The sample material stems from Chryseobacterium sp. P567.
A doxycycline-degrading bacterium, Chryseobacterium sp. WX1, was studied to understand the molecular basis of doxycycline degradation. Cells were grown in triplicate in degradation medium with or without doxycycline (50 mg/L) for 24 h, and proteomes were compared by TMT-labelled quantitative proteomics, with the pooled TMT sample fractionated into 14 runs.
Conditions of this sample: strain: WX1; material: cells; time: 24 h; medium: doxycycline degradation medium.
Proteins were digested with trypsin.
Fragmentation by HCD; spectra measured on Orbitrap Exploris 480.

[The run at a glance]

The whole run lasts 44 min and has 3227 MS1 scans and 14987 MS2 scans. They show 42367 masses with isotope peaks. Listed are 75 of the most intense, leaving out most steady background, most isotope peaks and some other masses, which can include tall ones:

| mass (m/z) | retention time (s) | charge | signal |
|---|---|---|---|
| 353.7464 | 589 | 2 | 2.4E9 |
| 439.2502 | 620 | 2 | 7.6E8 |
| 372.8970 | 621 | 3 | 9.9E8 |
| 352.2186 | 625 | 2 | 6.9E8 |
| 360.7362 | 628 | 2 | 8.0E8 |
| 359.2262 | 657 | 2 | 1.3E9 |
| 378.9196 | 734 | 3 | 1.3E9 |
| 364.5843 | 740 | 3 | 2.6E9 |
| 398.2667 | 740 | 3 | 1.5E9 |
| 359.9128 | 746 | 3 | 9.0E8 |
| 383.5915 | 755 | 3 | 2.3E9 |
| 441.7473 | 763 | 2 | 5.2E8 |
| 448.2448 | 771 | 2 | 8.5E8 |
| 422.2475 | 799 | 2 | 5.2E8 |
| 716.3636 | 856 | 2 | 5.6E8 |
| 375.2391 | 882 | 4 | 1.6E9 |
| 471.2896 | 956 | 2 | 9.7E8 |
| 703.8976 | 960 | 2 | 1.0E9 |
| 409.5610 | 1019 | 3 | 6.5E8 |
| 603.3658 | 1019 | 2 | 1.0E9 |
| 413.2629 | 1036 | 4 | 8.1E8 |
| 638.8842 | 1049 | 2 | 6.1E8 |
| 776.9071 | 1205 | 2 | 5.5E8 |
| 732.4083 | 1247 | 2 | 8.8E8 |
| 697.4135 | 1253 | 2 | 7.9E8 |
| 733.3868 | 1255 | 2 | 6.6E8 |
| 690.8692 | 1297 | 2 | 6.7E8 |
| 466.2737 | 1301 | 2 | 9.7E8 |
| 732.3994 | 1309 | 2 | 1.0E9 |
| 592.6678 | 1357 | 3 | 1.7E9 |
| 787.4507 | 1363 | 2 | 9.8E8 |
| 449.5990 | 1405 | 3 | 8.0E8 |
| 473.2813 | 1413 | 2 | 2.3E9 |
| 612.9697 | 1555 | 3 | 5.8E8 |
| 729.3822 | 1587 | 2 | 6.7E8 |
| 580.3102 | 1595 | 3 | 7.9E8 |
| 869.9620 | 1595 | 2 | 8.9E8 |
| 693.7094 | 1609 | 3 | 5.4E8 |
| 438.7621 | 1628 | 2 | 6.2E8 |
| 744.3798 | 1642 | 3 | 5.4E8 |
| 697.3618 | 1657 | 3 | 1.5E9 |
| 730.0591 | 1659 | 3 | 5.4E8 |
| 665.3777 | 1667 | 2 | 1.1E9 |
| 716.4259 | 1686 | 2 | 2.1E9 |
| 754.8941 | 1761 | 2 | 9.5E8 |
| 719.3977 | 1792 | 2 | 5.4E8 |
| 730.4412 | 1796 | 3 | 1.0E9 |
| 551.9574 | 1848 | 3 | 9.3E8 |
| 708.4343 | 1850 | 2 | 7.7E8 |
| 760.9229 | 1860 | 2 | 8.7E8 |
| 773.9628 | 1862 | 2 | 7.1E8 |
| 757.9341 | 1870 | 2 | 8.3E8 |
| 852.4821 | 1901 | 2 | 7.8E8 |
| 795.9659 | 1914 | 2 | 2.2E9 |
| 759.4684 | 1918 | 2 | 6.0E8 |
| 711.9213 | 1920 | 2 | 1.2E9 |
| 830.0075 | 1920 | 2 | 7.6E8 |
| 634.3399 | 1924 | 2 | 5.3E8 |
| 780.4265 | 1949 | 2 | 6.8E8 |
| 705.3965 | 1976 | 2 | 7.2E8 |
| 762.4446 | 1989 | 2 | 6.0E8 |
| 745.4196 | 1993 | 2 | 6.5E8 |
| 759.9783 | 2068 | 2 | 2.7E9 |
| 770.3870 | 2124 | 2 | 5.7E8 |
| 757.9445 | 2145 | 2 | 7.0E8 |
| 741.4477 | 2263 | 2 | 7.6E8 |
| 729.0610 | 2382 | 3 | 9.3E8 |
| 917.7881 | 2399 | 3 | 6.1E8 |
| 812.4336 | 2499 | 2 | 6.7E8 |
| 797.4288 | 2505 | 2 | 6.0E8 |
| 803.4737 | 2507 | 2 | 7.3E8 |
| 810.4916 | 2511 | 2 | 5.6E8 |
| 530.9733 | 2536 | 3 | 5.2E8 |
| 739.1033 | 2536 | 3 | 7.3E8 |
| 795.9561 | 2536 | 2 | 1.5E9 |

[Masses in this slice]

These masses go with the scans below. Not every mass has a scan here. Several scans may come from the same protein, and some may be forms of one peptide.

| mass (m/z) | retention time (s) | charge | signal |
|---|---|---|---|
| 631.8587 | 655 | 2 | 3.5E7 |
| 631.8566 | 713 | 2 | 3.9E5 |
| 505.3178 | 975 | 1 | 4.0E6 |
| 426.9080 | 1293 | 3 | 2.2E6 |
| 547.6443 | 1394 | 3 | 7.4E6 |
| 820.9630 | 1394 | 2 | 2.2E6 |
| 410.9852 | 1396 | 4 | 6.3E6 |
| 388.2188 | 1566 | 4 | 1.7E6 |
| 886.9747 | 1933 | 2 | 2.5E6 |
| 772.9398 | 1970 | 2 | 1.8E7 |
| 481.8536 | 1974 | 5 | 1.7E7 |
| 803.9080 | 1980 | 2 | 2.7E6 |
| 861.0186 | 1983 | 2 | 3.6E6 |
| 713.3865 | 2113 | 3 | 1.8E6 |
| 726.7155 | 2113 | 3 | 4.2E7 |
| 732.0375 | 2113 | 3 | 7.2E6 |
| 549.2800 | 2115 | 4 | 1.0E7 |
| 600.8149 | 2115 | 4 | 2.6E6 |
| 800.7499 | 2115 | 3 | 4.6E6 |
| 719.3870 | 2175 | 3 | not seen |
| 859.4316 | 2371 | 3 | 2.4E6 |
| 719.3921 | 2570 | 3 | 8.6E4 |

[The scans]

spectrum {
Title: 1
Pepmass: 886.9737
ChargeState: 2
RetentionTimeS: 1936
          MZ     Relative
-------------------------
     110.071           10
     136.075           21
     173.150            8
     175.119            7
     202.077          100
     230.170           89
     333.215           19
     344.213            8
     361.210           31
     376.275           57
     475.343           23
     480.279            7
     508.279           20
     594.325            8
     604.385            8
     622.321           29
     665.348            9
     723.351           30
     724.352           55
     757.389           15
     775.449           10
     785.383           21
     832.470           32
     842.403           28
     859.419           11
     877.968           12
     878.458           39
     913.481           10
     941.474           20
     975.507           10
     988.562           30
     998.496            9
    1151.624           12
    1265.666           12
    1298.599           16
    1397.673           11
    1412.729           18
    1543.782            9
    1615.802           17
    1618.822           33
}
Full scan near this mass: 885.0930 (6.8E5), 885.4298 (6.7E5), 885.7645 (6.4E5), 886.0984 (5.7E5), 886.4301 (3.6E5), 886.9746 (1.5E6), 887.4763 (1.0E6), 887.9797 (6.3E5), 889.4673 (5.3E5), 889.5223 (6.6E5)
Peak annotations:
136.075  Y immonium
230.170  tag ion
333.215  a1
361.210  b1
376.275  y1
475.343  y2
480.279  a2
508.279  b2
594.325  a3
604.385  y3
622.321  b3
757.389  a4
775.449  y5
785.383  b4
832.470  y6
842.403  b5
877.968  precursor-H2O++
878.458  precursor-NH3++
913.481  a6
941.474  b6
988.562  y8
998.496  b7
1151.624  y9
1265.666  y10
1298.599  b10
1397.673  b11
1412.729  y11
Putative IDs: {"(tmt)-MFNYGVGGNEVK(tmt)": "99%"}

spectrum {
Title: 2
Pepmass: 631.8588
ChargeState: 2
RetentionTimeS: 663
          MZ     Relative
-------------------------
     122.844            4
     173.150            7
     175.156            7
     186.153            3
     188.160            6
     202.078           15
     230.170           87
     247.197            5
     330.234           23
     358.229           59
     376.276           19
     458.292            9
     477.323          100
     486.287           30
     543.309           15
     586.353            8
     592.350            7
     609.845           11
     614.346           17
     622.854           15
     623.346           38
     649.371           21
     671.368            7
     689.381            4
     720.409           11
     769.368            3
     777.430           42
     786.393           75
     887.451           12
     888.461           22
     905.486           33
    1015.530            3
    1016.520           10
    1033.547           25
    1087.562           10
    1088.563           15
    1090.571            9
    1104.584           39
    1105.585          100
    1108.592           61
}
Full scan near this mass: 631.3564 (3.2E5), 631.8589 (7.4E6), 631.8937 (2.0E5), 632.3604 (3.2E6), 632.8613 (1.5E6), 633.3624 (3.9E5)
Peak annotations:
230.170  tag ion
330.234  a1
358.229  b1
376.276  y1
458.292  a2
477.323  y2
486.287  b2
543.309  b3
586.353  a4
592.350  y3
614.346  b4
622.854  precursor-H2O++
623.346  precursor-NH3++
649.371  y4
671.368  b5
720.409  y5
769.368  b6-NH3
777.430  y6
786.393  b6
888.461  y7-NH3
905.486  y7
Putative IDs: {"(tmt)-QQGAGDTK(tmt)": "99%"}

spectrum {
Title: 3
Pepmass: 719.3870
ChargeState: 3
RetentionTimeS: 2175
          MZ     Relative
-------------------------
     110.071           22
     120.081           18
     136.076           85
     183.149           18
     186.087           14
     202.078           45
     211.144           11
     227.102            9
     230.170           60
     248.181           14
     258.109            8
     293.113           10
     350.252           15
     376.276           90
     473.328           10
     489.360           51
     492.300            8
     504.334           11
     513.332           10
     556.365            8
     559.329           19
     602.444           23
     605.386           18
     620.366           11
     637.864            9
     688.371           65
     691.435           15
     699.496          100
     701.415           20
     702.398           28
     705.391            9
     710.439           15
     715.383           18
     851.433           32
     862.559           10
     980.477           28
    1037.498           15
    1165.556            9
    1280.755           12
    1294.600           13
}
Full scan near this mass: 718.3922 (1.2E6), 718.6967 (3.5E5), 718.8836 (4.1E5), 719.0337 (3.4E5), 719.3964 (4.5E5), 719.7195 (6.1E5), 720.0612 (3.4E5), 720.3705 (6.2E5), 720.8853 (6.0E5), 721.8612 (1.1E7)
Peak annotations:
136.076  Y immonium
183.149  int. PL-CO
186.087  int. GQ
211.144  int. PL
230.170  tag ion
258.109  int. QE
293.113  int. EY
350.252  y4++
376.276  y1
489.360  y2
559.329  b3
602.444  y3
688.371  b4
699.496  y4
851.433  b5
862.559  y5
980.477  b6
1037.498  b7
1165.556  b8
1294.600  b9
Putative IDs: {"(tmt)-DTIEYEGQEYPLIK(tmt)": "99%"}

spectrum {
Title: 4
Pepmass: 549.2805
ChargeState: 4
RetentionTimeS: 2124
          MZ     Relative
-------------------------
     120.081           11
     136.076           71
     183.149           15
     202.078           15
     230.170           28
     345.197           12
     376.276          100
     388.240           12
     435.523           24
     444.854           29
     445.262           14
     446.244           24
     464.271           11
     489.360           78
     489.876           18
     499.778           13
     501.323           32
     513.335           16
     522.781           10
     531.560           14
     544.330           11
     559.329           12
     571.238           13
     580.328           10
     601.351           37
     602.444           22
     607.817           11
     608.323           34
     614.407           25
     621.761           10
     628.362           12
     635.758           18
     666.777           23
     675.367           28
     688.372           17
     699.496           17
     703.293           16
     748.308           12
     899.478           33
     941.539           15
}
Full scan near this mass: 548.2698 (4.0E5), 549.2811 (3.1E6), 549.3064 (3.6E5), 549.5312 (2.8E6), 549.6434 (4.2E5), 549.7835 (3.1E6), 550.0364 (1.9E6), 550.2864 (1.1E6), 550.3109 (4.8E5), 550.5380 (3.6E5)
Against scan 3, the neutral mass is about 37.95 Da heavier. Shared peaks include that scan's b3, b4, y1, y2, y3 and y4.
Peak annotations:
136.076  Y immonium
230.170  tag ion
345.197  b1
376.276  y1
446.244  b2
489.360  y2
559.329  b3
602.444  y3
607.817  y8++
688.372  b4
699.496  y4
Putative IDs: {"(tmt)-DTIEYEGQEYPLIK(tmt) + a calcium ion in place of two protons (+37.947 Da) (site open)": "90%"}

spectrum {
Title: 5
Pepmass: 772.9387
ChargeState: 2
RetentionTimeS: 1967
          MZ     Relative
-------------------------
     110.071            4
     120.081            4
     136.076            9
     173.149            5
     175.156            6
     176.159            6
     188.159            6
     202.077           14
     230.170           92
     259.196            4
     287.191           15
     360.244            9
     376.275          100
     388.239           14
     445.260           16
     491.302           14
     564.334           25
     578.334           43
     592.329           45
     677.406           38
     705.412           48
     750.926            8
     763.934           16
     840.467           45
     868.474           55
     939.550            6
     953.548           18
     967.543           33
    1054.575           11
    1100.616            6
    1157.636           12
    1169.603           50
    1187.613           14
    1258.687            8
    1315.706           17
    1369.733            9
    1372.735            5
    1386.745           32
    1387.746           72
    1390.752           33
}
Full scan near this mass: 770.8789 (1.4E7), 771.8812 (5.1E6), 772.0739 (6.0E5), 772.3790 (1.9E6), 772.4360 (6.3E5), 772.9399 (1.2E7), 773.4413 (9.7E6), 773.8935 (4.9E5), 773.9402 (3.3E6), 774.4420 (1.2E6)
Peak annotations:
120.081  F immonium
136.076  Y immonium
230.170  tag ion
259.196  a1
287.191  b1
360.244  a2
376.275  y1
388.239  b2
445.260  b3
491.302  y2
564.334  a4
578.334  y3
592.329  b4
677.406  y4
705.412  b5
763.934  precursor-H2O++
840.467  y5
868.474  b6
939.550  a7
953.548  y6
967.543  b7
1054.575  b8
1100.616  y7
1157.636  y8
1169.603  b9
1258.687  y9
Putative IDs: {"(tmt)-GTGFLYVSDK(tmt)": "99%"}

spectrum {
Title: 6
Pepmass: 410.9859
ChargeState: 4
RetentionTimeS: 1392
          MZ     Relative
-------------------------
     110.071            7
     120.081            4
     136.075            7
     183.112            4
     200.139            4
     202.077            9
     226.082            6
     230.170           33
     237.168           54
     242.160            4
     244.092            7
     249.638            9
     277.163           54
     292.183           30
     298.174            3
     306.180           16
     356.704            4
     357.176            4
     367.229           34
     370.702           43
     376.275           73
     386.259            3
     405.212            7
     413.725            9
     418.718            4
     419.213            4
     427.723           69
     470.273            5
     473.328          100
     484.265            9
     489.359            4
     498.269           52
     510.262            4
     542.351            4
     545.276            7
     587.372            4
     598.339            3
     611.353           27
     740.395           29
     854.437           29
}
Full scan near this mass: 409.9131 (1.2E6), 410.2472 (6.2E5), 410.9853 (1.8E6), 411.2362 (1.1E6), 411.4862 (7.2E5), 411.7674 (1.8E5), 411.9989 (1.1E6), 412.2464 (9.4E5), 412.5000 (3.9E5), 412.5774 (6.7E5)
Peak annotations:
110.071  H immonium
226.082  int. EN-H2O
230.170  tag ion
237.168  y2++
244.092  int. EN
249.638  b2++
306.180  b3++
357.176  int. IEN
367.229  b1
370.702  b4++
376.275  y1
418.718  b5-H2O++
419.213  b5-NH3++
427.723  b5++
470.273  a2
473.328  y2
484.265  b6++
498.269  b2
587.372  y3
611.353  b3
740.395  b4
854.437  b5
Putative IDs: {"(tmt)-HMIENLSNPK(tmt)": "99%"}

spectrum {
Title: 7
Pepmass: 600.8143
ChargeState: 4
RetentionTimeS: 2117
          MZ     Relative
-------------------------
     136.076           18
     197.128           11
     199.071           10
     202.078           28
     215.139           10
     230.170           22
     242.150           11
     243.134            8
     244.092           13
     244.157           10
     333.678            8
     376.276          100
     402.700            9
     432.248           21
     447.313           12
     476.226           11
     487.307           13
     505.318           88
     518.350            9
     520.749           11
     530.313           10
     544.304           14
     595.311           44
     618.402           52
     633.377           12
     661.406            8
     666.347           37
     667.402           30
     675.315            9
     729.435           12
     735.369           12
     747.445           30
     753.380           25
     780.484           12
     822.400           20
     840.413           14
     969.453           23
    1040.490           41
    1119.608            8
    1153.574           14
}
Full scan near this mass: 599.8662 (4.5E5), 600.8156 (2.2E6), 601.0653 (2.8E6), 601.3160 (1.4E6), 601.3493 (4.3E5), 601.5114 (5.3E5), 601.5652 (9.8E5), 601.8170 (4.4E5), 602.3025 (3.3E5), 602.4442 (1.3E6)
Peak annotations:
136.076  Y immonium
215.139  int. LE-CO
230.170  tag ion
242.150  int. IQ
243.134  int. LE
244.092  int. QD
244.157  y2-H2O++
376.276  y1
487.307  y2-H2O
505.318  y2
618.402  y3
729.435  y4-H2O
747.445  y4
822.400  b6-H2O
840.413  b6
969.453  b7
1040.490  b8
1119.608  y8
1153.574  b9
Putative IDs: {"(tmt)-AM(ox)YASAEAIQDSGLELEK(tmt)": "98%"}

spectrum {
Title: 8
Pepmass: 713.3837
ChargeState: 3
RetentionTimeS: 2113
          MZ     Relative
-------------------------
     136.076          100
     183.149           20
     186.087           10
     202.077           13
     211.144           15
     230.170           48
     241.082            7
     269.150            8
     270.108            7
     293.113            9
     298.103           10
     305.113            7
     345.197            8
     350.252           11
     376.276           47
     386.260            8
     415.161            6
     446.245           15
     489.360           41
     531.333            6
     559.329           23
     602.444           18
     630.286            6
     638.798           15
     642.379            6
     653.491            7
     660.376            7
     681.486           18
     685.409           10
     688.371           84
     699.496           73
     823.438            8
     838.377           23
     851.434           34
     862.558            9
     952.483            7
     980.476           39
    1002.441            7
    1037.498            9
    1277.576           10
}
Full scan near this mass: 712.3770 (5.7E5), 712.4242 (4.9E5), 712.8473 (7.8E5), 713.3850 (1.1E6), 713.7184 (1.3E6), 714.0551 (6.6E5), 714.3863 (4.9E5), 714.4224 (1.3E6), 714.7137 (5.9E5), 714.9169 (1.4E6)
Peak annotations: nothing assigned
Putative IDs: no peptide assigned

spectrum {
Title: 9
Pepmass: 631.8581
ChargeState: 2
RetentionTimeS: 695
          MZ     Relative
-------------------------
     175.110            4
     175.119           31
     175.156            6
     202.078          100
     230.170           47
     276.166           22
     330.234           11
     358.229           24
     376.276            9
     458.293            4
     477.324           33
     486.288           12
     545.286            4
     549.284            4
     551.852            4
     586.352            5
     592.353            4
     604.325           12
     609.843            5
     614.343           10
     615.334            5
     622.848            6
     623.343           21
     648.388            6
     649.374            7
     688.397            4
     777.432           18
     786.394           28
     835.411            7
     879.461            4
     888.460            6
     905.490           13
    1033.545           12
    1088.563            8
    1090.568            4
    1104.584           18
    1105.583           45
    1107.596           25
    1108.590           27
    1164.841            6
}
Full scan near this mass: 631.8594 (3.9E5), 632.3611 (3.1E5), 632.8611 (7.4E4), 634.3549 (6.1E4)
Same precursor as scan 2. The peaks in common include scan 2's b4, b6, y1, y2, y3, y4, y6 and y7.
Peak annotations:
230.170  tag ion
330.234  a1
358.229  b1
376.276  y1
458.293  a2
477.324  y2
486.288  b2
586.352  a4
592.353  y3
614.343  b4
623.343  precursor-NH3++
649.374  y4
777.432  y6
786.394  b6
888.460  y7-NH3
905.490  y7
Putative IDs: {"(tmt)-QQGAGDTK(tmt)": "99%"}

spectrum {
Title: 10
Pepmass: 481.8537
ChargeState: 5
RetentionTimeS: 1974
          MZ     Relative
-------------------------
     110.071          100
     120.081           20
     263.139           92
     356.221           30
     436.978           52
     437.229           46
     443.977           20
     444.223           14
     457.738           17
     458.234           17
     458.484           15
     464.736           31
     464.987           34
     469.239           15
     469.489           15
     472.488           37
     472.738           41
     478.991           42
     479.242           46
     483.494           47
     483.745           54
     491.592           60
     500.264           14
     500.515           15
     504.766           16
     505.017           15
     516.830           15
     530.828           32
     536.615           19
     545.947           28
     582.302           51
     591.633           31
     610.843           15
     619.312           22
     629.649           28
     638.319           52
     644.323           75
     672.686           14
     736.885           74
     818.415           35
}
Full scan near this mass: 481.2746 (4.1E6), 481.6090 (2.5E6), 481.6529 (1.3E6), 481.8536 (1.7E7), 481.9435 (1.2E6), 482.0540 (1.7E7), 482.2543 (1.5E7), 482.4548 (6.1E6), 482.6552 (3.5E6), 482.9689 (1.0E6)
Peak annotations:
110.071  H immonium
120.081  F immonium
263.139  y2
356.221  b4++
491.592  b10+++
530.828  b7++
545.947  b11+++
591.633  b12+++
610.843  b8++
644.323  b14+++
736.885  b10++
818.415  b11++
Putative IDs: {"(tmt)-IRPDVLHC(cam)HDYHTGLVPF": "70%"}

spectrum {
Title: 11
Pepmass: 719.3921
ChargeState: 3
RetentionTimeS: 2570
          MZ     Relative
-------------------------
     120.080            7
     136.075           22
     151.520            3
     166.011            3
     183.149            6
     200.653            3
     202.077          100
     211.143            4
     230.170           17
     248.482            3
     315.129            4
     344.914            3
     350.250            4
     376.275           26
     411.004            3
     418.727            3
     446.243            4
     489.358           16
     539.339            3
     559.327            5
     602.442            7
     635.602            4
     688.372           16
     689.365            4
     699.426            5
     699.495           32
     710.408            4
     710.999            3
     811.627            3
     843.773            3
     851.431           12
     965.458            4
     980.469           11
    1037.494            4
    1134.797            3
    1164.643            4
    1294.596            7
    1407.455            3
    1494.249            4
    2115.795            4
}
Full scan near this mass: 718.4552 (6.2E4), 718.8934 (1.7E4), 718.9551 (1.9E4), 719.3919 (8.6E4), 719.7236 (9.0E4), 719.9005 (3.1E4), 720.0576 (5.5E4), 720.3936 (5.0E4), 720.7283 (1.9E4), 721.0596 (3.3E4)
The same precursor as scan 3, but 7 min later. Recurring here: that scan's b6, b7, b9, y1, y2, y3, y4 and y4++.
Peak annotations:
136.075  Y immonium
183.149  int. PL-CO
211.143  int. PL
230.170  tag ion
315.129  int. EGQ
350.250  y4++
376.275  y1
446.243  b2
489.358  y2
559.327  b3
602.442  y3
688.372  b4
699.495  y4
851.431  b5
980.469  b6
1037.494  b7
1294.596  b9
Putative IDs: {"(tmt)-DTIEYEGQEYPLIK(tmt)": "99%"}

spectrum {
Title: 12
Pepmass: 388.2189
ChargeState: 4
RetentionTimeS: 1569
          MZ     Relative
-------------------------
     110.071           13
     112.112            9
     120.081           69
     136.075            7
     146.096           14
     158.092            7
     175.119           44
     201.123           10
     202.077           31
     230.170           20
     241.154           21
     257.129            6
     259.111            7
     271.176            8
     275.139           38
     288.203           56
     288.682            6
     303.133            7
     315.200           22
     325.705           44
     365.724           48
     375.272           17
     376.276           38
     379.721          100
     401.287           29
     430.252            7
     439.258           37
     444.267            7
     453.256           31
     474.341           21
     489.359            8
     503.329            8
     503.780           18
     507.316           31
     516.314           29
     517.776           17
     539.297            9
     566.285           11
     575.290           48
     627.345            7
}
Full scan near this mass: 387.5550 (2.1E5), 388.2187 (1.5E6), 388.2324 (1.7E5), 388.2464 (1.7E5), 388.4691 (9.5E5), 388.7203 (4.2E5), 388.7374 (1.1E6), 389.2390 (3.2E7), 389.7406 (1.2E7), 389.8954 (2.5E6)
Peak annotations:
120.081  F immonium
158.092  y1-NH3
175.119  y1
230.170  tag ion
271.176  y2-NH3
288.203  y2
315.200  b3++
379.721  b4++
401.287  y3
453.256  b5++
516.314  y4
517.776  b6++
566.285  b7-H2O++
575.290  b7++
627.345  y5-H2O
Putative IDs: {"(tmt)-KRDEFEDLLR": "50%", "K(tmt)RDEFEDLLR": "50%"}
The doubt is over which residue is modified.

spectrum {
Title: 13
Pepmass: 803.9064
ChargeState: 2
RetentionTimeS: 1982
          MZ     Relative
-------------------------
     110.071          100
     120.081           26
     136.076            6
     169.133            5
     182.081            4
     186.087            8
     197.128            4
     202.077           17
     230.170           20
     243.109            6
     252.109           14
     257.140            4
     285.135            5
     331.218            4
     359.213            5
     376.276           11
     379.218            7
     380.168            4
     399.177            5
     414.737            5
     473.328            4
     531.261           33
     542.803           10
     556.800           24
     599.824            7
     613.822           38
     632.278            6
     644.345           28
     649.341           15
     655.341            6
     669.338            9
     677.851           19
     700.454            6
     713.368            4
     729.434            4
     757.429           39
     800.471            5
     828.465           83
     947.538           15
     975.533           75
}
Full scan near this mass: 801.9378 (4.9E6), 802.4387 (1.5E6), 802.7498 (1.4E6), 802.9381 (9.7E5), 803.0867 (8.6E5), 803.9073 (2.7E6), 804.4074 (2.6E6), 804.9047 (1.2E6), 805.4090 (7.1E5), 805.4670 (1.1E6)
Peak annotations:
110.071  H immonium
120.081  F immonium
136.076  Y immonium
182.081  y1
186.087  int. NA
230.170  tag ion
243.109  int. NAG
252.109  int. HN
257.140  int. FH-CO
285.135  int. FH
331.218  a1
359.213  b1
380.168  int. HNAG
399.177  int. FHN
531.261  b3
556.800  b8++
613.822  b9++
632.278  y6
644.345  b4
649.341  b10++
669.338  b11-NH3++
677.851  b11++
713.368  b12++
729.434  a5
757.429  b5
800.471  a6
828.465  b6
947.538  a7
975.533  b7
Putative IDs: {"(tmt)-EGDILAFHNAGAY": "99%"}

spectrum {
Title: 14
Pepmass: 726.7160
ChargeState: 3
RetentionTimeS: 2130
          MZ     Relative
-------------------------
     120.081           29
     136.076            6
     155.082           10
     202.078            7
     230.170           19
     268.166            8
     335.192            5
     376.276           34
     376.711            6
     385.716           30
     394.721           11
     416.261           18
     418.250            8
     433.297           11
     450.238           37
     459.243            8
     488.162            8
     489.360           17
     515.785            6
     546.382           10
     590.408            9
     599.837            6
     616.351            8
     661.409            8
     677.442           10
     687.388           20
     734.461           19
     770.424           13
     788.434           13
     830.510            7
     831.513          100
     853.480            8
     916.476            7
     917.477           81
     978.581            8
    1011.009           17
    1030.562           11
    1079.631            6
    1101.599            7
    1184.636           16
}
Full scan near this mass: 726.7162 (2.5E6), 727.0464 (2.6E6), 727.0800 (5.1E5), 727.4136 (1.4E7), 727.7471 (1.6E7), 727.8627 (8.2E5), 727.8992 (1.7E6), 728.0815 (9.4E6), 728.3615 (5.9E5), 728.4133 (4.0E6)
Peak annotations:
136.076  Y immonium
230.170  tag ion
376.276  y1
418.250  a2
489.360  y2
599.837  y8++
917.477  y13++
Putative IDs: {"(tmt)-DTIEYEGQEYPLIK(tmt) + a sodium ion in place of a proton (+21.982 Da) (site open)": "25%"}

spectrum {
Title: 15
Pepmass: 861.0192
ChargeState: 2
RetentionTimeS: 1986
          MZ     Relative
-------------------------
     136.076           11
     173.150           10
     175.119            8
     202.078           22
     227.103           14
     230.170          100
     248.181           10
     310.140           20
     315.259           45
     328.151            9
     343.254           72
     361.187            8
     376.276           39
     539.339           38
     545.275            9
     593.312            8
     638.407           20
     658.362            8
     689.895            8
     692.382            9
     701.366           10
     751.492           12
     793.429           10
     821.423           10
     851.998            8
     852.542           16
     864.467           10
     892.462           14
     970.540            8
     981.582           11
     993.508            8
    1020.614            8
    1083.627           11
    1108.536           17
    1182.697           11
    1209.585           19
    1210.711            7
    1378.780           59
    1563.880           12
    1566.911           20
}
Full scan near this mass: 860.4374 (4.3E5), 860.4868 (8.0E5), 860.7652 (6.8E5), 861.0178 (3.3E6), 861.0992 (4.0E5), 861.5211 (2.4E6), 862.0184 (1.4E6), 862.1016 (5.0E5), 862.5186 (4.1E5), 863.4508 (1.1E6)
Peak annotations:
136.076  Y immonium
230.170  tag ion
315.259  a1
343.254  b1
376.276  y1
539.339  y2
638.407  y3
689.895  y10++
751.492  y4
852.542  y5
970.540  b7
981.582  y6
1083.627  b8
1182.697  b9
1378.780  y10
Putative IDs: {"(tmt)-LPATQETLVYK(tmt)": "99%"}

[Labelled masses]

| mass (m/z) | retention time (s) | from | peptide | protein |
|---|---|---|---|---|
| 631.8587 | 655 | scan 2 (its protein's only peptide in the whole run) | (tmt)-QQGAGDTK(tmt) | prmA (rests on one peptide) |
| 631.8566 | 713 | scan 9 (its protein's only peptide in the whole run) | (tmt)-QQGAGDTK(tmt) | prmA (rests on one peptide) |
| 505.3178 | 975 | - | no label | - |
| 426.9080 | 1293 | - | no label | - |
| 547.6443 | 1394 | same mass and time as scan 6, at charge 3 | (tmt)-HMIENLSNPK(tmt) | lysA |
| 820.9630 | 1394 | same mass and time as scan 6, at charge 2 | (tmt)-HMIENLSNPK(tmt) | lysA |
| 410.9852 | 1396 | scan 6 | (tmt)-HMIENLSNPK(tmt) | lysA |
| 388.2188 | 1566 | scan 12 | (tmt)-KRDEFEDLLR (site uncertain) | lysA |
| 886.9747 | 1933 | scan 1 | (tmt)-MFNYGVGGNEVK(tmt) | Type VI secretion system contractile sheath small subunit (A0A411DQP1) |
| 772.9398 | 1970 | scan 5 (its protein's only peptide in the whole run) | (tmt)-GTGFLYVSDK(tmt) | Aminotransferase class V-fold PLP-dependent enzyme (A0A411DU63) (rests on one peptide) |
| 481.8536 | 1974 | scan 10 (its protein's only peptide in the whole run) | (tmt)-IRPDVLHC(cam)HDYHTGLVPF (uncertain) | glgA, if the peptide is right (rests on one peptide) |
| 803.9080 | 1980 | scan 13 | (tmt)-EGDILAFHNAGAY | lysA |
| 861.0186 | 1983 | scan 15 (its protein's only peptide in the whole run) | (tmt)-LPATQETLVYK(tmt) | DUF2911 domain-containing protein (A0A411DID1) (rests on one peptide) |
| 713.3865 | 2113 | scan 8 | no label | - |
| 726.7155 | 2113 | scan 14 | (tmt)-DTIEYEGQEYPLIK(tmt) with a sodium ion in place of a proton (+21.982 Da); the site is not settled (only a guess) | rpmE2, if the peptide is right |
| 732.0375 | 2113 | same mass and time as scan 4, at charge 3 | (tmt)-DTIEYEGQEYPLIK(tmt) + a calcium ion in place of two protons (+37.947 Da) (site open) | rpmE2 |
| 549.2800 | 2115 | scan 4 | (tmt)-DTIEYEGQEYPLIK(tmt) with a calcium ion in place of two protons (+37.947 Da); the site is not settled | rpmE2 |
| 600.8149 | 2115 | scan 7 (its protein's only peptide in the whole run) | (tmt)-AM(ox)YASAEAIQDSGLELEK(tmt) | fabF (rests on one peptide) |
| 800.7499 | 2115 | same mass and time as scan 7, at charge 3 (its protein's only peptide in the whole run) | (tmt)-AM(ox)YASAEAIQDSGLELEK(tmt) | fabF (rests on one peptide) |
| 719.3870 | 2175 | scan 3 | (tmt)-DTIEYEGQEYPLIK(tmt) | rpmE2 |
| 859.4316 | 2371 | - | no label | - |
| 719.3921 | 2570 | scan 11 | (tmt)-DTIEYEGQEYPLIK(tmt) | rpmE2 |

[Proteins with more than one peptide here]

- Scans 6, 12 and 13: 3 peptides of Diaminopimelate decarboxylase (lysA, A0A411DP86, Chryseobacterium indologenes). These scans cover residues 306-315, 344-356 and 385-394 of its 401 residues.